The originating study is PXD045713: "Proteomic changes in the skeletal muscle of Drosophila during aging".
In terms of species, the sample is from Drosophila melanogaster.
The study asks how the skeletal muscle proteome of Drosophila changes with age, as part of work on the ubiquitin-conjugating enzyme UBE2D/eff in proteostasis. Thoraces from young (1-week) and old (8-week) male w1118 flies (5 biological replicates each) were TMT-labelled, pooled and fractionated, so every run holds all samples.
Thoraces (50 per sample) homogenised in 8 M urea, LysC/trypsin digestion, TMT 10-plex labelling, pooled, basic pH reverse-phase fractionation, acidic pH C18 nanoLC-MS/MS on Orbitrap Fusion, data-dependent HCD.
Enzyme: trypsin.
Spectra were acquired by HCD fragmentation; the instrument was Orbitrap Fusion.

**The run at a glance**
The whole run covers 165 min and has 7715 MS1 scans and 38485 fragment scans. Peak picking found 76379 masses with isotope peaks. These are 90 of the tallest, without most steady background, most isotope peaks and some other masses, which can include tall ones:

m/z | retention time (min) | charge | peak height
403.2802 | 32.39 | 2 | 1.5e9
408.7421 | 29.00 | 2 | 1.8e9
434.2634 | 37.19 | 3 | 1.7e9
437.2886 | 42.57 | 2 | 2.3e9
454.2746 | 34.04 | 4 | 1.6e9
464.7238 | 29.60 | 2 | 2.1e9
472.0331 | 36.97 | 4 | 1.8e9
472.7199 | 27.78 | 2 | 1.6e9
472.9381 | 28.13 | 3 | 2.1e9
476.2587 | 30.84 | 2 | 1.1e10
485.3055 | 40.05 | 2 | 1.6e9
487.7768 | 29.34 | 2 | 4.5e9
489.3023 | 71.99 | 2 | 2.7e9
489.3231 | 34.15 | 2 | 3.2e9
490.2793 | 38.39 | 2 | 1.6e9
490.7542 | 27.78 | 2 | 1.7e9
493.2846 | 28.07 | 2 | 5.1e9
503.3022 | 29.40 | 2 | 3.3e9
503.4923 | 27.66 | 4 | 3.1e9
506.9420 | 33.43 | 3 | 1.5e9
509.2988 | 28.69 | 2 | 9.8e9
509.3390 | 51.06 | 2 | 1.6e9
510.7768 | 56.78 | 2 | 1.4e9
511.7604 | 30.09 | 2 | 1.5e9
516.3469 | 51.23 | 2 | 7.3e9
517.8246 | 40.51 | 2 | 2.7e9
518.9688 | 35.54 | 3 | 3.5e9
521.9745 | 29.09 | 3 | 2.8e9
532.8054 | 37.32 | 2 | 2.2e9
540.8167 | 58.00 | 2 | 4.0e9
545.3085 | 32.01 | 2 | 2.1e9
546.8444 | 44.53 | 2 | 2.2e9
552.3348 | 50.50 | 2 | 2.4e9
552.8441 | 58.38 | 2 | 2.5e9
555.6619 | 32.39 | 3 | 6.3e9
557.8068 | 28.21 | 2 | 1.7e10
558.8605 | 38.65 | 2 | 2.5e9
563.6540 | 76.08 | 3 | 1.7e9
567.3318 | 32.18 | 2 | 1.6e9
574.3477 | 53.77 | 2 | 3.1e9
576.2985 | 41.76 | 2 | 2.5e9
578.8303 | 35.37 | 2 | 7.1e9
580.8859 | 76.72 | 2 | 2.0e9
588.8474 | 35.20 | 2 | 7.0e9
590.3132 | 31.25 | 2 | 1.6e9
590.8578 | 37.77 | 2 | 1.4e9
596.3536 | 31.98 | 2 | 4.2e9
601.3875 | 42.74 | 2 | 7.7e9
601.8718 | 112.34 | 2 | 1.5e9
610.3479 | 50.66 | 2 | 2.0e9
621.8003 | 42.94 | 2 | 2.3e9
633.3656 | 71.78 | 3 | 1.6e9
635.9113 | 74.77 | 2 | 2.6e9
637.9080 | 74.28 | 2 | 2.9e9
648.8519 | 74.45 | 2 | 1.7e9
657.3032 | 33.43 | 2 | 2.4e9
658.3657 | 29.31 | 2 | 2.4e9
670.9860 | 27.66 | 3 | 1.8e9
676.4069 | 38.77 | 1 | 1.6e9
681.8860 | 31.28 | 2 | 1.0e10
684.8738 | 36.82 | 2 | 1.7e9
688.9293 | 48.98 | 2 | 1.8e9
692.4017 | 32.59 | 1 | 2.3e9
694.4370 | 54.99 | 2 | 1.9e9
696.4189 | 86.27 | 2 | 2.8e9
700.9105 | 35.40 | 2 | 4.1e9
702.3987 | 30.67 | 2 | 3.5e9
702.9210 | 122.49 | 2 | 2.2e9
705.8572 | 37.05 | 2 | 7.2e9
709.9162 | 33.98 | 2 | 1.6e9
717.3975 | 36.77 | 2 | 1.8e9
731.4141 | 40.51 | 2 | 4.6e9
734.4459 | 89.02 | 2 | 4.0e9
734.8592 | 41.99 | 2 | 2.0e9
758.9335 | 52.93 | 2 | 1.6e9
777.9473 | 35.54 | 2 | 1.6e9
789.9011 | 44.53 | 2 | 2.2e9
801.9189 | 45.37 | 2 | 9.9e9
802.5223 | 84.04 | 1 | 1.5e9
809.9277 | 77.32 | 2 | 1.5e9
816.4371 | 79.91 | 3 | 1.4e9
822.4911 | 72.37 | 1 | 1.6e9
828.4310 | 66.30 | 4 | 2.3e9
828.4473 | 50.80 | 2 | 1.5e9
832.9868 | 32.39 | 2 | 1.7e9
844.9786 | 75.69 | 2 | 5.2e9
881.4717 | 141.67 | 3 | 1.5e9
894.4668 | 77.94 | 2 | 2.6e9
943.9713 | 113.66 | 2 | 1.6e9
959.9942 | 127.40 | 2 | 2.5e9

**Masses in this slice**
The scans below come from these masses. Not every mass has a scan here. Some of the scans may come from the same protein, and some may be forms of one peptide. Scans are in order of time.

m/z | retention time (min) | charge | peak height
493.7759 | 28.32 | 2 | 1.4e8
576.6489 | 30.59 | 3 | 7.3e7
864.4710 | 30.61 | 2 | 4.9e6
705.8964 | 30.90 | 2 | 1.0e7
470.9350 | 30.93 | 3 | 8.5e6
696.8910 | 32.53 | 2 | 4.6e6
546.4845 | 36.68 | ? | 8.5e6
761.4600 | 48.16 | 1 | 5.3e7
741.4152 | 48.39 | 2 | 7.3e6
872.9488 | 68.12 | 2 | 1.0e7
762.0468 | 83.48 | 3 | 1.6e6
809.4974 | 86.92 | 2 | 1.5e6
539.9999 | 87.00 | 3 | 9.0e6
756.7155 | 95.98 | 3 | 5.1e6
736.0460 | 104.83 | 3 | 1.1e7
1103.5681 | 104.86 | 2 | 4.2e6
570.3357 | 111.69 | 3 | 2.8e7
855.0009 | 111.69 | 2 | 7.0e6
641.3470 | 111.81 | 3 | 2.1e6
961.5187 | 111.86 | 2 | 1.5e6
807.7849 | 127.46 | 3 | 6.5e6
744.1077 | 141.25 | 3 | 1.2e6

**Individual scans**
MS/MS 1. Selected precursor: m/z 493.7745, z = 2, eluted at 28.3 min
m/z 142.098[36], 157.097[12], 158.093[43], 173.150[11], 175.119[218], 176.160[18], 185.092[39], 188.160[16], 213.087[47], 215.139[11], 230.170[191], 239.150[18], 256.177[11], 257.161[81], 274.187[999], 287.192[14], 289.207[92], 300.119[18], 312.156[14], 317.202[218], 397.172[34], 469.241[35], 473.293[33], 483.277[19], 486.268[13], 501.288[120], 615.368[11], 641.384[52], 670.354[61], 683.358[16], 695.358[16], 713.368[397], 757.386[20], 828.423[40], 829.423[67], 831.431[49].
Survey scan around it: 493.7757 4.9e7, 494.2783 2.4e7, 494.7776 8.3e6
Best match: (tmt)-SPSPDVR, 95%
Source protein: Unc-112-related protein (Fit1, Q9VZI3)
Fragment ions: 157.10 [int PS-CO], 158.09 [y1-NH3], 175.12 [y1], 185.09 [int PS], 213.09 [int PD], 230.17 [intact tag], 256.18 [y2-H2O], 257.16 [y2-NH3], 274.19 [y2], 289.21 [a1], 300.12 [int SPD], 312.16 [int PDV], 317.20 [b1], 397.17 [int PSPD], 469.24 [y4-NH3], 473.29 [a3], 483.28 [b3-H2O], 486.27 [y4], 501.29 [b3], 670.35 [y6], 695.36 [b5-H2O], 713.37 [b5]

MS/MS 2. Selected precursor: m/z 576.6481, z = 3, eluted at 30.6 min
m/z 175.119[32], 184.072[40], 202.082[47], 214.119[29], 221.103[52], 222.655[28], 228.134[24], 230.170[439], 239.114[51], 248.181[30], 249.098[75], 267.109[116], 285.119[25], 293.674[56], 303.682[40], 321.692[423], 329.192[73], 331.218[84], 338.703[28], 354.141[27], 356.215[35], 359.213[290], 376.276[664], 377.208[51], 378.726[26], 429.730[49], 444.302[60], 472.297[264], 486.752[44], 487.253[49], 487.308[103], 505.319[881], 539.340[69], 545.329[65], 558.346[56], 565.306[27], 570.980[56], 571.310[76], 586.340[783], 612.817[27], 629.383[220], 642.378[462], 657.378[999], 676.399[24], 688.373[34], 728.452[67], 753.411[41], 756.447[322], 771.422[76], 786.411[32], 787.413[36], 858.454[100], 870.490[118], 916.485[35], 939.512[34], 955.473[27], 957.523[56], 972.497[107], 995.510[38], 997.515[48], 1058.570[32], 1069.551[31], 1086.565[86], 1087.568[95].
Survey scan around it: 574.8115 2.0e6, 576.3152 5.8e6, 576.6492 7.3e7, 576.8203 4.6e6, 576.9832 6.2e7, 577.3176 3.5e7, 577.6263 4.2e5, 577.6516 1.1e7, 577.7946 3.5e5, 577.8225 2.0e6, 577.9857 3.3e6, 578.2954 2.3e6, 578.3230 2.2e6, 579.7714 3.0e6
Best match: (tmt)-EINAVNSEHEK(tmt), 99%
Source protein: Insulin-degrading enzyme (Ide, P22817)
Fragment ions: 184.07 [int NS-H2O], 202.08 [int NS], 214.12 [int VN], 228.13 [int IN], 230.17 [intact tag], 239.11 [int EH-CO], 249.10 [int EH-H2O], 267.11 [int EH], 321.69 [y3 2+], 331.22 [a1], 354.14 [int SEH], 359.21 [b1], 376.28 [y1], 377.21 [y4-H2O 2+], 429.73 [y5 2+], 444.30 [a2], 472.30 [b2], 486.75 [y6 2+], 487.25 [y6 2+ M+1], 487.31 [y2-H2O], 505.32 [y2], 558.35 [a3], 570.98 [parent-NH3 3+], 571.31 [parent-NH3 3+ M+1], 586.34 [b3], 629.38 [a4], 642.38 [y3], 657.38 [b4], 728.45 [a5], 753.41 [y4-H2O], 756.45 [b5], 771.42 [y4], 858.45 [y5], 870.49 [b6], 939.51 [b7-H2O], 955.47 [y6-NH3], 957.52 [b7], 972.50 [y6], 1058.57 [a8], 1086.57 [b8], 1087.57 [b8 M+1]

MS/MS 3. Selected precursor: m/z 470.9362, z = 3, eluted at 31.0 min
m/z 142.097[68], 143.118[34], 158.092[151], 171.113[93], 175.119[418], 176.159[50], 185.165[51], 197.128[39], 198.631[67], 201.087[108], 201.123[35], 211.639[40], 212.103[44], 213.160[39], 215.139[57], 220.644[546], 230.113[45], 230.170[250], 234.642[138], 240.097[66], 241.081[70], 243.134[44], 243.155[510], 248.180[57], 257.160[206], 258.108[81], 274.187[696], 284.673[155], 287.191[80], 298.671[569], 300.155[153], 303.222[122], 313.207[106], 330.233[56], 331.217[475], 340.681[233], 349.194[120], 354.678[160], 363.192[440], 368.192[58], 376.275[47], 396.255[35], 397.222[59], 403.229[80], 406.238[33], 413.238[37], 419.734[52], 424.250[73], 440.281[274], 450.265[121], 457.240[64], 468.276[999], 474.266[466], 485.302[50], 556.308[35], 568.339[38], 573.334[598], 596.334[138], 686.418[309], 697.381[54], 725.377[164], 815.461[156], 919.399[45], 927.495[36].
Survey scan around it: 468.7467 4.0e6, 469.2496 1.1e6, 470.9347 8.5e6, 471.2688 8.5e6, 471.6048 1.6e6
Best match: (tmt)-THQEIVAEVR, 99%
Source protein: IP09348p (Dmel\CG13144, Q9VKU4)
Fragment ions: 143.12 [int VA-CO], 158.09 [y1-NH3], 171.11 [int VA], 175.12 [y1], 185.17 [int IV-CO], 201.09 [int AE], 213.16 [int IV], 215.14 [int EI-CO], 230.11 [int QE-CO], 230.17 [intact tag], 234.64 [b2 2+], 240.10 [int QE-H2O], 243.13 [int EI], 257.16 [y2-NH3], 258.11 [int QE], 274.19 [y2], 298.67 [b3 2+], 300.16 [int VAE], 303.22 [a1], 331.22 [b1], 354.68 [b4-NH3 2+], 363.19 [b4 2+], 403.23 [y3], 413.24 [int EIVA], 419.73 [b5 2+], 440.28 [a2], 450.27 [b2-H2O], 457.24 [y4-NH3], 468.28 [b2], 474.27 [y4], 556.31 [y5-NH3], 568.34 [a3], 573.33 [y5], 596.33 [b3], 686.42 [y6], 697.38 [a4], 725.38 [b4], 815.46 [y7]

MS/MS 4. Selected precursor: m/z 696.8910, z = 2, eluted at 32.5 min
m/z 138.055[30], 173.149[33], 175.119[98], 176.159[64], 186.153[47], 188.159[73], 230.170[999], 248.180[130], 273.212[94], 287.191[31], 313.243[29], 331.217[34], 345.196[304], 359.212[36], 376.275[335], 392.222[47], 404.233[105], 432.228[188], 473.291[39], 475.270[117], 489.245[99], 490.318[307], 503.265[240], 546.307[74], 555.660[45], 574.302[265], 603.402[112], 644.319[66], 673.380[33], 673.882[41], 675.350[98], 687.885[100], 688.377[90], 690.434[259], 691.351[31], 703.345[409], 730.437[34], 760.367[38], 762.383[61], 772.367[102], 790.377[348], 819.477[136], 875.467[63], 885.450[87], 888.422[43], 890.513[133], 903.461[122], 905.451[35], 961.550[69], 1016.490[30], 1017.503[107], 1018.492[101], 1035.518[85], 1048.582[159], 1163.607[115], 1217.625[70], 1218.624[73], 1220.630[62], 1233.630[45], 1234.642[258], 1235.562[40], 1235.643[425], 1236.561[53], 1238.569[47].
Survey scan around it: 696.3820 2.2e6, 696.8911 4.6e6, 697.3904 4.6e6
Best match: (tmt)-DSAAESINK(tmt), 99%
Source protein: LD10135p (A16, Q9VK43)
Fragment ions: 230.17 [intact tag], 345.20 [b1], 376.28 [y1], 404.23 [a2], 432.23 [b2], 473.29 [y2-NH3], 475.27 [a3], 490.32 [y2], 503.27 [b3], 546.31 [a4], 574.30 [b4], 603.40 [y3], 675.35 [a5], 687.89 [parent-H2O 2+], 688.38 [parent-NH3 2+], 690.43 [y4], 703.35 [b5], 762.38 [a6], 772.37 [b6-H2O], 790.38 [b6], 819.48 [y5], 875.47 [a7], 885.45 [b7-H2O], 890.51 [y6], 903.46 [b7], 961.55 [y7], 1017.50 [b8], 1048.58 [y8]

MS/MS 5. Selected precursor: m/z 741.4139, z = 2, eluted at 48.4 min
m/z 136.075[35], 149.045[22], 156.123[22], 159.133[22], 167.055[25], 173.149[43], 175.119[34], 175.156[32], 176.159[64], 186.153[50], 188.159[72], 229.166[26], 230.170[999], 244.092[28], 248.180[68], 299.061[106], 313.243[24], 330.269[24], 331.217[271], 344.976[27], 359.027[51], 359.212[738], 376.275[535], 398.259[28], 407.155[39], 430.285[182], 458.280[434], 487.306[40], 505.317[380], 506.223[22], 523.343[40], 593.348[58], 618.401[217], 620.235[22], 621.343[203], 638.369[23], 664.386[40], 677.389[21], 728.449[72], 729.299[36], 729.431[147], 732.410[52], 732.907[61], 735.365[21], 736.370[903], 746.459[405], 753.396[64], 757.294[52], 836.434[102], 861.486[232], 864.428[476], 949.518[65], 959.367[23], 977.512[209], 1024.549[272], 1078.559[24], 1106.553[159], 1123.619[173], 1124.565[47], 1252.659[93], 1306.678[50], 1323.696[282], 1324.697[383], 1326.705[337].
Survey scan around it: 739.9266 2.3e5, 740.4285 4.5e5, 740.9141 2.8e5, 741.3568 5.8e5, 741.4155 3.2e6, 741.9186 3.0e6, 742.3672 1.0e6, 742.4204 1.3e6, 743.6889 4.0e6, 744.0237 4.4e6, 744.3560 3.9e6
Best match: (tmt)-EVYDQIEK(tmt), 99%
Source protein: RE48687p (Dmel\CG13284, Q8IGQ3)
Fragment ions: 136.08 [immonium Y], 230.17 [intact tag], 244.09 [int DQ], 331.22 [a1], 359.21 [b1], 376.28 [y1], 407.16 [int YDQ], 430.29 [a2], 458.28 [b2], 487.31 [y2-H2O], 505.32 [y2], 506.22 [int VYDQ], 593.35 [a3], 618.40 [y3], 621.34 [b3], 728.45 [y4-H2O], 729.43 [y4-NH3], 732.41 [parent-H2O 2+], 732.91 [parent-NH3 2+], 736.37 [b4], 746.46 [y4], 836.43 [a5], 861.49 [y5], 864.43 [b5], 949.52 [a6], 977.51 [b6], 1024.55 [y6], 1078.56 [a7], 1106.55 [b7], 1123.62 [y7]

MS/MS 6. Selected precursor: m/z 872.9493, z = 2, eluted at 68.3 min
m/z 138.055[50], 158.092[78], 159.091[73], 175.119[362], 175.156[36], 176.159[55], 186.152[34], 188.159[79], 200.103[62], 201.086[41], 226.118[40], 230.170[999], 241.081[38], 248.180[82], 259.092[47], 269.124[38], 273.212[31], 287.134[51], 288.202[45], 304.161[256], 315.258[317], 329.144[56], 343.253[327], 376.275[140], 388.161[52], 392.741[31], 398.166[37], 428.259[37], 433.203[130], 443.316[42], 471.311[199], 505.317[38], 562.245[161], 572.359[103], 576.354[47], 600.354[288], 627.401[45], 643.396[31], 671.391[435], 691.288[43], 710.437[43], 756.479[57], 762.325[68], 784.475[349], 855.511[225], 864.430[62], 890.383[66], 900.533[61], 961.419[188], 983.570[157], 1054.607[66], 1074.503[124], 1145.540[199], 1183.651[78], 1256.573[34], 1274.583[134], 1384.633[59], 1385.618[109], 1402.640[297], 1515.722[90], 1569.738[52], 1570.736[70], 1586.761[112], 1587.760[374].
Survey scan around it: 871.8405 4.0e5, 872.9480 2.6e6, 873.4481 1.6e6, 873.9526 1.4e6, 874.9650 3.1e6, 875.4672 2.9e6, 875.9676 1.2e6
Best match: (tmt)-IQEAIAQAEEEER, 99%
Source protein: Hsp90 co-chaperone Cdc37 (Cdc37, Q24276)
Fragment ions: 158.09 [y1-NH3], 175.12 [y1], 200.10 [int AQ], 201.09 [int EA], 230.17 [intact tag], 241.08 [int EE-H2O], 259.09 [int EE], 287.13 [y2-NH3], 304.16 [y2], 315.26 [a1], 329.14 [int QEA], 343.25 [b1], 433.20 [y3], 443.32 [a2], 471.31 [b2], 562.25 [y4], 572.36 [a3], 600.35 [b3], 643.40 [a4], 671.39 [b4], 691.29 [y5], 756.48 [a5], 762.33 [y6], 784.48 [b5], 855.51 [b6], 864.43 [parent-NH3 2+], 890.38 [y7], 961.42 [y8], 983.57 [b7], 1054.61 [b8], 1074.50 [y9], 1145.54 [y10], 1183.65 [b9], 1256.57 [y11-H2O], 1274.58 [y11], 1384.63 [y12-H2O], 1385.62 [y12-NH3], 1402.64 [y12]

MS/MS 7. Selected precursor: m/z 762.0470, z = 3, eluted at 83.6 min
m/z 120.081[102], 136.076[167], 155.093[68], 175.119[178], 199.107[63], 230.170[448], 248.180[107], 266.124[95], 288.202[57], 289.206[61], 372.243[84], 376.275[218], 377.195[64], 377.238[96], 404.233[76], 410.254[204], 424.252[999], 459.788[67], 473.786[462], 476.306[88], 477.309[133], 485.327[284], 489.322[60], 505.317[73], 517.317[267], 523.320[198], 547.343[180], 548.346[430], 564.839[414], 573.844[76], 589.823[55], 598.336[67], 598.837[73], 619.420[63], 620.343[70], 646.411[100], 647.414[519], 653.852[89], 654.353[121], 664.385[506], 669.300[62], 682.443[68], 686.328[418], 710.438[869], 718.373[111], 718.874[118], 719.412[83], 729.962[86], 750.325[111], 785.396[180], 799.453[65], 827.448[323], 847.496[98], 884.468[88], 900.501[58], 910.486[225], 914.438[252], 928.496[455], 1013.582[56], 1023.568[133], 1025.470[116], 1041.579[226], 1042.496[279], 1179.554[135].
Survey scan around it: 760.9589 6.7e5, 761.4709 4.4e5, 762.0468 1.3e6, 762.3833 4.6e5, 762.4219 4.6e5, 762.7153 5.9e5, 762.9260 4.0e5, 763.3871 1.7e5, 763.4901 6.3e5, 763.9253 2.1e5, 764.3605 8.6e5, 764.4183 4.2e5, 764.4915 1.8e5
Best match: (tmt)-SSLFYTLHQEVPM(ox)EMAR, 90%; (tmt)-SSLFYTLHQEVPMEM(ox)AR, 5%
Too few site-determining ions to place the modification firmly.
Source protein: SD17025p (Dmel\CG7632, Q9VP50)
Fragment ions under the best match: 120.08 [immonium F], 136.08 [immonium Y], 175.12 [y1], 230.17 [intact tag], 289.21 [a1], 377.20 [y3], 404.23 [b2], 489.32 [a3], 517.32 [b3], 589.82 [b8 2+], 653.85 [b9 2+], 654.35 [b9 2+ M+1], 664.39 [b4], 686.33 [y6-CH4SO], 718.37 [b10 2+], 718.87 [b10 2+ M+1], 750.33 [y6], 785.40 [y7-CH4SO], 799.45 [a5], 827.45 [b5], 900.50 [a6], 910.49 [b6-H2O], 914.44 [y8-CH4SO], 928.50 [b6], 1013.58 [a7], 1023.57 [b7-H2O], 1041.58 [b7], 1042.50 [y9-CH4SO], 1179.55 [y10-CH4SO]

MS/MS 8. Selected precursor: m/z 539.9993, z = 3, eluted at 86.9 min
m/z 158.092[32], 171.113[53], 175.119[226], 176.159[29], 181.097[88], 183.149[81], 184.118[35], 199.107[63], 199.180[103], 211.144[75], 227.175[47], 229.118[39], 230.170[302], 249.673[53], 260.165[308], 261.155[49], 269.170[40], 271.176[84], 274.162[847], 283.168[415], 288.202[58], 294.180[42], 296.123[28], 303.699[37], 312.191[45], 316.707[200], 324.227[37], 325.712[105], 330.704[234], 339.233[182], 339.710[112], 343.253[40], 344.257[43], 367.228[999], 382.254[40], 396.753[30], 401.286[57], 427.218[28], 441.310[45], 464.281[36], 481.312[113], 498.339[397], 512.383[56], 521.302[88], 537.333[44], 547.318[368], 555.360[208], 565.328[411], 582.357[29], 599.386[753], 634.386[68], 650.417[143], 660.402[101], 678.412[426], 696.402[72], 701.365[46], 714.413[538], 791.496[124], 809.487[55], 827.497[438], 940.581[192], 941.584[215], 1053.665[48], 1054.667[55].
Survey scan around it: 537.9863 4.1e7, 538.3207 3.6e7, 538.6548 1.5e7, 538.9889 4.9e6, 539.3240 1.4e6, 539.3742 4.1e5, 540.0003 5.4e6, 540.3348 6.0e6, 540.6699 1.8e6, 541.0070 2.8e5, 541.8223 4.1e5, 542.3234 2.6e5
Best match: (tmt)-HPTIILDTPILR, 99%
Source protein: Insulin-degrading enzyme (Ide, P22817)
Fragment ions: 158.09 [y1-NH3], 171.11 [int PT-CO], 175.12 [y1], 181.10 [int PT-H2O], 183.15 [int PI-CO], 184.12 [b1 2+], 199.11 [int PT], 199.18 [int II-CO], 211.14 [int PI], 227.18 [int II], 229.12 [int LD], 230.17 [intact tag], 249.67 [y4 2+], 271.18 [y2-NH3], 274.16 [b3-H2O 2+], 283.17 [b3 2+], 288.20 [y2], 294.18 [int PTI-H2O], 312.19 [int PTI], 324.23 [int PIL], 330.70 [b4-H2O 2+], 339.23 [a1], 339.71 [b4 2+], 367.23 [b1], 401.29 [y3], 427.22 [int LDTP], 441.31 [int TIIL], 464.28 [b2], 481.31 [y4-NH3], 498.34 [y4], 537.33 [a3], 547.32 [b3-H2O], 565.33 [b3], 582.36 [y5-NH3], 599.39 [y5], 650.42 [a4], 660.40 [b4-H2O], 678.41 [b4], 696.40 [y6-H2O], 714.41 [y6], 791.50 [b5], 809.49 [y7-H2O], 827.50 [y7], 940.58 [y8], 941.58 [y8 M+1], 1053.67 [y9], 1054.67 [y9 M+1]

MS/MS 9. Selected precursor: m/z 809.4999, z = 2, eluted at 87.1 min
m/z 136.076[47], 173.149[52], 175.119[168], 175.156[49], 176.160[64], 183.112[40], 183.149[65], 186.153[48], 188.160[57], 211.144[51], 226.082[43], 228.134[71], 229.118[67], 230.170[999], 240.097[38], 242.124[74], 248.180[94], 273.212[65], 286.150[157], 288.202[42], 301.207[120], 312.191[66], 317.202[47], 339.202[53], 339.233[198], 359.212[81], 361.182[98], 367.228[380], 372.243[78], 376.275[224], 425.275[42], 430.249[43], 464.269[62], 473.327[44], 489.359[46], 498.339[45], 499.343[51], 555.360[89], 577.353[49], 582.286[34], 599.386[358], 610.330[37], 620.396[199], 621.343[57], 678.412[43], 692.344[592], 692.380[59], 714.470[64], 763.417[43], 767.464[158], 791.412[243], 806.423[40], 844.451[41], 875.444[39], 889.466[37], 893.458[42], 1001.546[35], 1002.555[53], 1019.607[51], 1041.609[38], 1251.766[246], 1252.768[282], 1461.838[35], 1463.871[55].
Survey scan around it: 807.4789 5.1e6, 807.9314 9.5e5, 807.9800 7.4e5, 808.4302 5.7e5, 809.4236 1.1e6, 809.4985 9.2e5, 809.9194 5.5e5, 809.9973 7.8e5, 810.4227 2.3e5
The same neutral mass as scan 8, at another charge and at about the same time. Recurring here: scan 8's b1, b4, y1, y2, y4 and y5.
Best match: (tmt)-HPTIILDTPILR, 99%
Source protein: Insulin-degrading enzyme (Ide, P22817)
Fragment ions: 175.12 [y1], 230.17 [intact tag], 288.20 [y2], 312.19 [int PTI], 339.23 [a1], 367.23 [b1], 425.28 [int PTII], 498.34 [y4], 599.39 [y5], 678.41 [b4], 1019.61 [b7], 1251.77 [y11], 1252.77 [y11 M+1]

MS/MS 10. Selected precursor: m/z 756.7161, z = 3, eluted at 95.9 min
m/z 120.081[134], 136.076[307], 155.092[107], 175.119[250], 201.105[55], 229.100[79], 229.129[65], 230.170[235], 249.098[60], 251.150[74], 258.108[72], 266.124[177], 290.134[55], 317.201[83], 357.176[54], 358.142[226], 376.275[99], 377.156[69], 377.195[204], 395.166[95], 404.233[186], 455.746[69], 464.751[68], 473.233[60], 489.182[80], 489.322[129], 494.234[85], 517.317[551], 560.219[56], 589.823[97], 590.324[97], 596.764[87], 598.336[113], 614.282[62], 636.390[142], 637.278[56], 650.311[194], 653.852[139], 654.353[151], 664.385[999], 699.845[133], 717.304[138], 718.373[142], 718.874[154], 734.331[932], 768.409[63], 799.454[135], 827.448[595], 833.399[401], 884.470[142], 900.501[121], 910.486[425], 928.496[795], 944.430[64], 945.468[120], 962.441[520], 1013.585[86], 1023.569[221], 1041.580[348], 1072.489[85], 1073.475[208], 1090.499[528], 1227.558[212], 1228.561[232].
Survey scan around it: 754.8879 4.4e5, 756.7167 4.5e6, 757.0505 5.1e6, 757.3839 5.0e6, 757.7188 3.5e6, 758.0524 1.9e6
Relative to scan 7, this peptide measures about 15.99 Da lighter. The peaks in common include scan 7's b5, b6, b7, b8 2+, b9 2+, b10 2+, y1 and y3. Moved by the same mass: scan 7's y6 to 734.33.
Best match: (tmt)-SSLFYTLHQEVPMEMAR, 99%
Source protein: SD17025p (Dmel\CG7632, Q9VP50)
Fragment ions: 120.08 [immonium F], 136.08 [immonium Y], 175.12 [y1], 201.11 [int PM-CO], 229.10 [int PM], 229.13 [y2-NH3], 230.17 [intact tag], 251.15 [int LH], 258.11 [int QE], 266.12 [int HQ], 317.20 [b1], 357.18 [int QEV], 358.14 [int PME], 377.16 [int HQE-H2O], 377.20 [y3], 395.17 [int HQE], 404.23 [b2], 489.18 [int PMEM], 489.32 [a3], 494.23 [int HQEV], 517.32 [b3], 560.22 [int PMEMA], 589.82 [b8 2+], 590.32 [b8 2+ M+1], 614.28 [y10 2+], 636.39 [a4], 637.28 [y5], 653.85 [b9 2+], 654.35 [b9 2+ M+1], 664.39 [b4], 717.30 [y6-NH3], 718.37 [b10 2+], 718.87 [b10 2+ M+1], 734.33 [y6], 799.45 [a5], 827.45 [b5], 833.40 [y7], 900.50 [a6], 910.49 [b6-H2O], 928.50 [b6], 944.43 [y8-H2O], 962.44 [y8], 1013.59 [a7], 1023.57 [b7-H2O], 1041.58 [b7], 1072.49 [y9-H2O], 1073.48 [y9-NH3], 1090.50 [y9], 1227.56 [y10], 1228.56 [y10 M+1]

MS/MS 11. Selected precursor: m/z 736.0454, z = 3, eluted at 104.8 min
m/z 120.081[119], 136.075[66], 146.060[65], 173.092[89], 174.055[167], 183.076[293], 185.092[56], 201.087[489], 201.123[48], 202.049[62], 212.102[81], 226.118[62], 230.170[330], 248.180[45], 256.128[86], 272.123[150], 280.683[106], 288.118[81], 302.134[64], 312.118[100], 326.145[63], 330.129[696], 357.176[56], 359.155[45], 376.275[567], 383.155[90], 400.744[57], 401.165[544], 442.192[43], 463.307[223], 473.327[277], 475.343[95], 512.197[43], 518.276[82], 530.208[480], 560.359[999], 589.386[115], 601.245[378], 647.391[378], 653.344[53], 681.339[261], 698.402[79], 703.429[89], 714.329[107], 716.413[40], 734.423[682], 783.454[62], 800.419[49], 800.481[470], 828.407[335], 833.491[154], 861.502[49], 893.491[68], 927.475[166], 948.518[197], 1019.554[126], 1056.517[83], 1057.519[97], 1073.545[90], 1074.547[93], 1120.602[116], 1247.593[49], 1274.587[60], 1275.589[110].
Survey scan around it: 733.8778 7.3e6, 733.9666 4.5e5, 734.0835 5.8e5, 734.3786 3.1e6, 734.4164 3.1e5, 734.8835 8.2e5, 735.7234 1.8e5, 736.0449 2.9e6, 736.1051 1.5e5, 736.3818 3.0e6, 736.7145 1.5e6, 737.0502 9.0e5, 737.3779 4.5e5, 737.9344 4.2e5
Best match: (ac)-SAEAEAIVTTATADVSSPSK(tmt), 99%
Source protein: Nuclear autoantigenic sperm protein homolog (Nasp, Q9I7K6)
Fragment ions: 173.09 [a2], 183.08 [b2-H2O], 185.09 [int SP], 201.09 [b2], 201.12 [int VT], 230.17 [intact tag], 272.12 [int AEA], 280.68 [y3 2+], 288.12 [int TAD], 302.13 [a3], 312.12 [b3-H2O], 330.13 [b3], 359.16 [int ATAD], 376.28 [y1], 383.16 [b4-H2O], 401.17 [b4], 463.31 [y2], 512.20 [b5-H2O], 530.21 [b5], 560.36 [y3], 601.25 [b6], 647.39 [y4], 714.33 [b7], 716.41 [y5-H2O], 734.42 [y5], 833.49 [y6], 948.52 [y7], 1019.55 [y8], 1120.60 [y9]

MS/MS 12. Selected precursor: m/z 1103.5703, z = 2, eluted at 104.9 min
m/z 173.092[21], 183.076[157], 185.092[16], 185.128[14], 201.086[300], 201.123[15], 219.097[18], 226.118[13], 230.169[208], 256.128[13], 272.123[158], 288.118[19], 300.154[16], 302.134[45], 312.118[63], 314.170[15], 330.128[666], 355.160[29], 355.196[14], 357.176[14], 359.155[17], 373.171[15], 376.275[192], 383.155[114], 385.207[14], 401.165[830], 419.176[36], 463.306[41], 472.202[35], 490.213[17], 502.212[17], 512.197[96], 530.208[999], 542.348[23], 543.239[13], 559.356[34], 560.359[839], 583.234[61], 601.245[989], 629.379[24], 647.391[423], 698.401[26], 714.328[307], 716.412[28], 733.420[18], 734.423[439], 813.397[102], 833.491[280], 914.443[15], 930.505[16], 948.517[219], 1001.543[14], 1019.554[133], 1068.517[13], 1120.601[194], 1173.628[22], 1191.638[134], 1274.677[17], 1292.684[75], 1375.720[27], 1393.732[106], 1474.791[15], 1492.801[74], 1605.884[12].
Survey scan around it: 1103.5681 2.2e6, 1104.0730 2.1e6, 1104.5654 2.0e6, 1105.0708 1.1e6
The same neutral mass as scan 11, at another charge and at about the same time. The peaks in common include that scan's y2, y3, y4, y5, y6, y7, y8 and y9.
Best match: (ac)-SAEAEAIVTTATADVSSPSK(tmt), 99%
Source protein: Nuclear autoantigenic sperm protein homolog (Nasp, Q9I7K6)
Fragment ions: 173.09 [a2], 183.08 [b2-H2O], 185.09 [int SP], 185.13 [int AI], 201.09 [b2], 201.12 [int VT], 230.17 [intact tag], 272.12 [int AEA], 288.12 [int TAD], 302.13 [a3], 312.12 [b3-H2O], 314.17 [int EAI], 330.13 [b3], 359.16 [int ATAD], 373.17 [a4], 376.28 [y1], 383.16 [b4-H2O], 385.21 [int AEAI], 401.17 [b4], 463.31 [y2], 502.21 [a5], 512.20 [b5-H2O], 530.21 [b5], 542.35 [y3-H2O], 560.36 [y3], 583.23 [b6-H2O], 601.25 [b6], 629.38 [y4-H2O], 647.39 [y4], 714.33 [b7], 716.41 [y5-H2O], 734.42 [y5], 813.40 [b8], 833.49 [y6], 914.44 [b9], 930.51 [y7-H2O], 948.52 [y7], 1001.54 [y8-H2O], 1019.55 [y8], 1068.52 [b11-H2O], 1120.60 [y9], 1173.63 [y10-H2O], 1191.64 [y10], 1274.68 [y11-H2O], 1292.68 [y11], 1375.72 [y12-H2O], 1393.73 [y12], 1474.79 [y13-H2O], 1492.80 [y13], 1605.88 [y14]

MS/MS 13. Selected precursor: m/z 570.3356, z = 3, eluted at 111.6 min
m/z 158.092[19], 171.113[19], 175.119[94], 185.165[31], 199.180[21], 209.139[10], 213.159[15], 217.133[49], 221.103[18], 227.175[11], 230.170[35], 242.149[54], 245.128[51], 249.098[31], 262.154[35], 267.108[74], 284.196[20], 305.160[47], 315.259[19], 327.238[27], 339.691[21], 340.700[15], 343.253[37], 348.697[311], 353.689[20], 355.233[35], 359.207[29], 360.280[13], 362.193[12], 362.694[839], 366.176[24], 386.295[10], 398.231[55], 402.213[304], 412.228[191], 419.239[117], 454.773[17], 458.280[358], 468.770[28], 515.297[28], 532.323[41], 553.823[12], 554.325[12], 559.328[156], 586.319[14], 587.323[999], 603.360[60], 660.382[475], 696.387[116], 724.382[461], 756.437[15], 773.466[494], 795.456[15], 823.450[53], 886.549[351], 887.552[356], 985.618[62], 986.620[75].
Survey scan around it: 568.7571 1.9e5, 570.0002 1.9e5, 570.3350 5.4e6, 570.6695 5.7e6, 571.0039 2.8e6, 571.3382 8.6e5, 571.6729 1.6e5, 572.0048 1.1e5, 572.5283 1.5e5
Best match: (tmt)-IDEHVILGALPFR, 99%
Source protein: Phosphatidylglycerophosphatase and protein-tyrosine phosphatase 1 (PTPMT1, Q86BN8)
Fragment ions: 158.09 [y1-NH3], 171.11 [int LG], 175.12 [y1], 185.17 [int VI-CO], 199.18 [int IL-CO], 213.16 [int VI], 217.13 [int PF-CO], 227.18 [int IL], 230.17 [intact tag], 242.15 [int LGA], 245.13 [int PF], 249.10 [int EH-H2O], 267.11 [int EH], 284.20 [int ILG], 305.16 [y2-NH3], 315.26 [a1], 343.25 [b1], 353.69 [b4-H2O 2+], 355.23 [int ILGA], 362.69 [b4 2+], 366.18 [int EHV], 402.21 [y3-NH3], 412.23 [b5 2+], 419.24 [y3], 458.28 [b2], 468.77 [b6 2+], 515.30 [y4-NH3], 532.32 [y4], 553.82 [b8 2+], 554.33 [b8 2+ M+1], 559.33 [a3], 587.32 [b3], 603.36 [y5], 660.38 [y6], 696.39 [a4], 724.38 [b4], 756.44 [y7-NH3], 773.47 [y7], 795.46 [a5], 823.45 [b5], 886.55 [y8], 887.55 [y8 M+1], 985.62 [y9], 986.62 [y9 M+1]

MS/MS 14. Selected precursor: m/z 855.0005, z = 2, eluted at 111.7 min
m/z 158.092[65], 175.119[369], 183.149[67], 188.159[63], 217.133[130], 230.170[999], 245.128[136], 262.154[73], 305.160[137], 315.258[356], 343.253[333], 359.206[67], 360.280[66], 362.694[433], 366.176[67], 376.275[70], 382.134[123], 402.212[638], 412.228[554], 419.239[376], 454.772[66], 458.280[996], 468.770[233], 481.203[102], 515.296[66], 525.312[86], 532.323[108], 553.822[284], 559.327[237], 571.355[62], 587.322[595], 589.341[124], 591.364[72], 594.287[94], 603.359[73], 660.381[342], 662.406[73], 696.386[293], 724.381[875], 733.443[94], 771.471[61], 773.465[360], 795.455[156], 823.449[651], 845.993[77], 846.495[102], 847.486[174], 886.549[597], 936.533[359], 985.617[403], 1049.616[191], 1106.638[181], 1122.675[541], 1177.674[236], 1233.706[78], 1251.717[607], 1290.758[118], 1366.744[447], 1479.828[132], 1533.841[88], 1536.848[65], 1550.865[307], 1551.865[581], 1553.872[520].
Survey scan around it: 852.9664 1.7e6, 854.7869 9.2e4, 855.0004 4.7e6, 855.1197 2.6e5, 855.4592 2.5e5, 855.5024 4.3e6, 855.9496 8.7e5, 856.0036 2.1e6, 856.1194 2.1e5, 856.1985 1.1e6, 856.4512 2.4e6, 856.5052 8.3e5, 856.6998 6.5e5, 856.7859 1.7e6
The same neutral mass as scan 13, in a different charge state and at about the same time. The peaks in common include that scan's y1, y3, y4, y5, y6, y7, y8 and y9.
Best match: (tmt)-IDEHVILGALPFR, 99%
Source protein: Phosphatidylglycerophosphatase and protein-tyrosine phosphatase 1 (PTPMT1, Q86BN8)
Fragment ions: 158.09 [y1-NH3], 175.12 [y1], 217.13 [int PF-CO], 230.17 [intact tag], 245.13 [int PF], 305.16 [y2-NH3], 315.26 [a1], 343.25 [b1], 366.18 [int EHV], 382.13 [int DEH], 402.21 [y3-NH3], 419.24 [y3], 458.28 [b2], 468.77 [b6 2+], 481.20 [int DEHV], 515.30 [y4-NH3], 525.31 [b7 2+], 532.32 [y4], 553.82 [b8 2+], 559.33 [a3], 587.32 [b3], 589.34 [b9 2+], 603.36 [y5], 660.38 [y6], 696.39 [a4], 724.38 [b4], 773.47 [y7], 795.46 [a5], 823.45 [b5], 845.99 [parent-H2O 2+], 846.50 [parent-H2O 2+ M+1], 886.55 [y8], 936.53 [b6], 985.62 [y9], 1049.62 [b7], 1106.64 [b8], 1122.68 [y10], 1177.67 [b9], 1233.71 [y11-H2O], 1251.72 [y11], 1290.76 [b10], 1366.74 [y12]

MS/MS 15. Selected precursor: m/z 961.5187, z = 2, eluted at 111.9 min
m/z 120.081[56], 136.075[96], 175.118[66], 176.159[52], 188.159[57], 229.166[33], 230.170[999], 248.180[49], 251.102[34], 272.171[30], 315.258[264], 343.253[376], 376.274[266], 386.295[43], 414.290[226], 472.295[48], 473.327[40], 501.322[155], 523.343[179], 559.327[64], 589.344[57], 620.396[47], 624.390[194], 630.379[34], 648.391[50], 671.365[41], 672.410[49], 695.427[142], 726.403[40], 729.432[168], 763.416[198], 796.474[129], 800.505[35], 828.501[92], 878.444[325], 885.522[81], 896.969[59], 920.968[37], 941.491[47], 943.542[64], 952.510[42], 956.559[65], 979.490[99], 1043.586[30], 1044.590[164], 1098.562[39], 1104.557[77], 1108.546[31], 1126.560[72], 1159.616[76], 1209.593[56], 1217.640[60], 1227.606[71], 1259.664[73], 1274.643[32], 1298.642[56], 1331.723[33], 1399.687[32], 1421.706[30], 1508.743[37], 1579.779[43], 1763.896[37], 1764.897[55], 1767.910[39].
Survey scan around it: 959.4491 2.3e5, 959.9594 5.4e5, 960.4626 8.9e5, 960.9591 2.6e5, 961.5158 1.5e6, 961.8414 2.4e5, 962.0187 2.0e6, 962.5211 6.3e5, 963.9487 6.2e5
Best match: (tmt)-IASFDDTFTATFK(tmt), 99%
Source protein: Cell adhesion molecule Dscam1 (Dscam1, Q0E9H9)
Fragment ions: 120.08 [immonium F], 230.17 [intact tag], 315.26 [a1], 343.25 [b1], 376.27 [y1], 386.30 [a2], 414.29 [b2], 473.33 [a3], 501.32 [b3], 523.34 [y2], 620.40 [a4], 624.39 [y3], 630.38 [b4-H2O], 648.39 [b4], 695.43 [y4], 763.42 [b5], 796.47 [y5], 878.44 [b6], 943.54 [y6], 952.51 [parent-H2O 2+], 979.49 [b7], 1044.59 [y7], 1098.56 [a8], 1108.55 [b8-H2O], 1126.56 [b8], 1159.62 [y8], 1209.59 [b9-H2O], 1227.61 [b9], 1274.64 [y9], 1298.64 [b10], 1399.69 [b11], 1421.71 [y10], 1508.74 [y11], 1579.78 [y12]
Likely co-fragmented peptide: (tmt)-LESLGVGASTDYQIIYSQHGFLPR, charge 3, m/z 960.84; its peaks: 175.12 [y1], 272.17 [y2], 472.30 [b2], 559.33 [b3], 589.34 [y5], 672.41 [b4], 726.40 [y6], 729.43 [b5], 828.50 [b6], 885.52 [b7], 941.49 [y8], 956.56 [b8], 1043.59 [b9], 1104.56 [y9], 1217.64 [y10], 1259.66 [b11]

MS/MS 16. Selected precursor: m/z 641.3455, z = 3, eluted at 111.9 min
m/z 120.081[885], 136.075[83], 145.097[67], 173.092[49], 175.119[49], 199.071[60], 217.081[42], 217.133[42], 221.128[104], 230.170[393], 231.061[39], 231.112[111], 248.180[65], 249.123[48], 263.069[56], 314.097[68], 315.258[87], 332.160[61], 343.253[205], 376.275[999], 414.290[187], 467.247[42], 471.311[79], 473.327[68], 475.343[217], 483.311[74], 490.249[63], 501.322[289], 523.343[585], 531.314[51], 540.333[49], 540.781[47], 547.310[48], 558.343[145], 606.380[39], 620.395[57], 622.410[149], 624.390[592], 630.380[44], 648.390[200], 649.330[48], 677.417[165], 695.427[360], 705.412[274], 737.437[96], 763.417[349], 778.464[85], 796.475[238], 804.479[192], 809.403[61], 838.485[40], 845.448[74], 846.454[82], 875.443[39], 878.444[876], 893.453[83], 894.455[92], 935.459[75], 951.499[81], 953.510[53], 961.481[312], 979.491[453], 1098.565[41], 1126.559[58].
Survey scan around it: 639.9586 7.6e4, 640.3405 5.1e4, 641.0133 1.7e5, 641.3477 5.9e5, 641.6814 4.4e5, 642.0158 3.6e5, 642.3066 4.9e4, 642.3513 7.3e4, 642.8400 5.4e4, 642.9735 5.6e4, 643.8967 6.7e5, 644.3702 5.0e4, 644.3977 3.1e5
The same neutral mass as scan 15, at another charge and at about the same time. Recurring here: that scan's b6, b7, b8, y1, y2, y3, y4 and y5.
Best match: (tmt)-IASFDDTFTATFK(tmt), 99%
Source protein: Cell adhesion molecule Dscam1 (Dscam1, Q0E9H9)
Fragment ions: 120.08 [immonium F], 145.10 [int TA-CO], 173.09 [int TA], 199.07 [int DT-H2O], 217.08 [int DT], 221.13 [int TF-CO], 230.17 [intact tag], 231.06 [int DD], 231.11 [int TF-H2O], 249.12 [int TF], 315.26 [a1], 343.25 [b1], 376.28 [y1], 414.29 [b2], 473.33 [a3], 483.31 [b3-H2O], 501.32 [b3], 523.34 [y2], 606.38 [y3-H2O], 620.40 [a4], 624.39 [y3], 630.38 [b4-H2O], 648.39 [b4], 677.42 [y4-H2O], 695.43 [y4], 763.42 [b5], 778.46 [y5-H2O], 796.48 [y5], 878.44 [b6], 951.50 [a7], 961.48 [b7-H2O], 979.49 [b7], 1098.57 [a8], 1126.56 [b8]

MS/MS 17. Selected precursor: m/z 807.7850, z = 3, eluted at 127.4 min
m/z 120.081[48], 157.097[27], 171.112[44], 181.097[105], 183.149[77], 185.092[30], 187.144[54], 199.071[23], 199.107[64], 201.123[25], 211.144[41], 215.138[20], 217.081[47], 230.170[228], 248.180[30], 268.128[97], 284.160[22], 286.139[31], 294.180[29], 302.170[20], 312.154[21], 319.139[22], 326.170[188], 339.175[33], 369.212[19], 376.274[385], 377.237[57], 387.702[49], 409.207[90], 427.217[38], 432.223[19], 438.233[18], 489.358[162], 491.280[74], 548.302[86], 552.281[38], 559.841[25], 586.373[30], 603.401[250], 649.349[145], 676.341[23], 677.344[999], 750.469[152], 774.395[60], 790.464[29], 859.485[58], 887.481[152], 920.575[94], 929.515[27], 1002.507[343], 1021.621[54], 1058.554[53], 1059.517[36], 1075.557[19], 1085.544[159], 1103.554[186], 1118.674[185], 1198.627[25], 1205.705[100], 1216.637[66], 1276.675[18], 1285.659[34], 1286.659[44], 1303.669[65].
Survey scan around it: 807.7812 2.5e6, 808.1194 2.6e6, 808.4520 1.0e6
Best match: (tmt)-FNGEPIDTISPTLGFNIK(tmt), 99%
Source protein: ADP-ribosylation factor-like protein 2 (Arl2, Q06849)
Fragment ions: 120.08 [immonium F], 157.10 [int SP-CO], 171.11 [int LG], 181.10 [int PT-H2O], 183.15 [int PI-CO], 185.09 [int SP], 187.14 [int TI-CO], 199.07 [int DT-H2O], 199.11 [int PT], 201.12 [int IS], 211.14 [int PI], 215.14 [int TI], 217.08 [int DT], 230.17 [intact tag], 268.13 [int SPT-H2O], 284.16 [int TIS-H2O], 286.14 [int SPT], 302.17 [int TIS], 319.14 [int GFN], 326.17 [int PID], 369.21 [int PTLG], 376.27 [y1], 377.24 [b1], 427.22 [int PIDT], 432.22 [int LGFN], 489.36 [y2], 491.28 [b2], 548.30 [b3], 559.84 [y8 2+], 586.37 [y3-NH3], 603.40 [y3], 649.35 [a4], 677.34 [b4], 750.47 [y4], 774.40 [b5], 790.46 [y5-NH3], 859.49 [a6], 887.48 [b6], 920.58 [y6], 1002.51 [b7], 1021.62 [y7], 1075.56 [a8], 1085.54 [b8-H2O], 1103.55 [b8], 1118.67 [y8], 1198.63 [b9-H2O], 1205.71 [y9], 1216.64 [b9], 1285.66 [b10-H2O], 1286.66 [b10-H2O M+1], 1303.67 [b10]

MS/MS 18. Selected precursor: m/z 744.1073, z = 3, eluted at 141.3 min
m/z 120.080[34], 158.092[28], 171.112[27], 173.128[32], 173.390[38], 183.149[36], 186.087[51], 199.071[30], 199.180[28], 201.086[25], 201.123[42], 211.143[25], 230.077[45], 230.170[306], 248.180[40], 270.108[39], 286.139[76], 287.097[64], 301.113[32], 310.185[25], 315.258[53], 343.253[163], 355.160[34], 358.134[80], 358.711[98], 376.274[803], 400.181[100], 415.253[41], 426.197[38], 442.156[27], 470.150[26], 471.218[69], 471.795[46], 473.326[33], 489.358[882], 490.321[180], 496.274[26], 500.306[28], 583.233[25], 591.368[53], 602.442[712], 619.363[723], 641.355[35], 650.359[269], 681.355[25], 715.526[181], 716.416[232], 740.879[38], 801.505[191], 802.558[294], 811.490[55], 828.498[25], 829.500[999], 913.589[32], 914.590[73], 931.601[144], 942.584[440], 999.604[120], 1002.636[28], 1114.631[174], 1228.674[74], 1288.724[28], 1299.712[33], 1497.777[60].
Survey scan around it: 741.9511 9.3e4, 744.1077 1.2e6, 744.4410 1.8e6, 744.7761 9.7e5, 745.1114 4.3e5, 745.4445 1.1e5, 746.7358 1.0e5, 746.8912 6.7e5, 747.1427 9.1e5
Best match: (tmt)-IFEPILGDNAESILLK(tmt), 99%
Source protein: DNA polymerase delta catalytic subunit (PolD1, P54358)
Fragment ions: 120.08 [immonium F], 158.09 [int NA-CO], 171.11 [int LG], 173.13 [int SI-CO], 183.15 [int PI-CO], 186.09 [int NA], 201.09 [int AE], 201.12 [int SI], 211.14 [int PI], 230.08 [int DN], 230.17 [intact tag], 286.14 [int LGD], 287.10 [int GDN], 301.11 [int DNA], 315.26 [a1], 343.25 [b1], 358.13 [int GDNA], 376.27 [y1], 400.18 [int LGDN], 489.36 [y2], 490.32 [b2], 496.27 [int PILGD], 591.37 [a3], 602.44 [y3], 619.36 [b3], 715.53 [y4], 716.42 [b4], 801.51 [a5], 802.56 [y5], 811.49 [b5-H2O], 829.50 [b5], 913.59 [y6-H2O], 914.59 [a6], 931.60 [y6], 942.58 [b6], 999.60 [b7], 1002.64 [y7], 1114.63 [b8], 1228.67 [b9], 1288.72 [y10], 1299.71 [b10], 1497.78 [b12-H2O]

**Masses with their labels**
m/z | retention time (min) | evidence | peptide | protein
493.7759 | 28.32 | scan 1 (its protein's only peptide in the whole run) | (tmt)-SPSPDVR | Fit1 (rests on one peptide)
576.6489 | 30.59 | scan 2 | (tmt)-EINAVNSEHEK(tmt) | Ide
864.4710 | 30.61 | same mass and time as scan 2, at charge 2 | (tmt)-EINAVNSEHEK(tmt) | Ide
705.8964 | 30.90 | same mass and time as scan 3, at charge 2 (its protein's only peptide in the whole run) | (tmt)-THQEIVAEVR | IP09348p (Q9VKU4) (rests on one peptide)
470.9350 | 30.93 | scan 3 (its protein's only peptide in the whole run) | (tmt)-THQEIVAEVR | IP09348p (Q9VKU4) (rests on one peptide)
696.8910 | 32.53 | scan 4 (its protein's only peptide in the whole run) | (tmt)-DSAAESINK(tmt) | A16 (rests on one peptide)
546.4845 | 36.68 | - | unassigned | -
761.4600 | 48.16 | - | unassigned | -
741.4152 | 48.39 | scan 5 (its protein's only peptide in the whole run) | (tmt)-EVYDQIEK(tmt) | RE48687p (Q8IGQ3) (rests on one peptide)
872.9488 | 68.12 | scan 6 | (tmt)-IQEAIAQAEEEER | Cdc37
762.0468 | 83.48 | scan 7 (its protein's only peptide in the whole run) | (tmt)-SSLFYTLHQEVPM(ox)EMAR (site uncertain) | SD17025p (Q9VP50) (rests on one peptide)
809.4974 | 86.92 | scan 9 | (tmt)-HPTIILDTPILR | Ide
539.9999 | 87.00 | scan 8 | (tmt)-HPTIILDTPILR | Ide
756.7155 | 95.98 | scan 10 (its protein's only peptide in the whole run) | (tmt)-SSLFYTLHQEVPMEMAR | SD17025p (Q9VP50) (rests on one peptide)
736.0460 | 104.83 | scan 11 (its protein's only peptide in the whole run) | (ac)-SAEAEAIVTTATADVSSPSK(tmt) | Nasp (rests on one peptide)
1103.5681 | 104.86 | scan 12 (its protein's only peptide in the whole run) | (ac)-SAEAEAIVTTATADVSSPSK(tmt) | Nasp (rests on one peptide)
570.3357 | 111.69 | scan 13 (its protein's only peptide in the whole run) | (tmt)-IDEHVILGALPFR | PTPMT1 (rests on one peptide)
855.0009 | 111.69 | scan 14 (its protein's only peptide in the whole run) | (tmt)-IDEHVILGALPFR | PTPMT1 (rests on one peptide)
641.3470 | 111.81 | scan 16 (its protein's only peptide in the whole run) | (tmt)-IASFDDTFTATFK(tmt) | Dscam1 (rests on one peptide)
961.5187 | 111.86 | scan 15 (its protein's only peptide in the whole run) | (tmt)-IASFDDTFTATFK(tmt) | Dscam1 (rests on one peptide)
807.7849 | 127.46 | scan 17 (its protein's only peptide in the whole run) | (tmt)-FNGEPIDTISPTLGFNIK(tmt) | Arl2 (rests on one peptide)
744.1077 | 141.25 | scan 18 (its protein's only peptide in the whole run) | (tmt)-IFEPILGDNAESILLK(tmt) | PolD1 (rests on one peptide)

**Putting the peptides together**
- Scans 2, 8 and 9: 2 peptides of Insulin-degrading enzyme (Ide, P22817). These scans cover residues 155-165 and 520-531 of its 990 residues.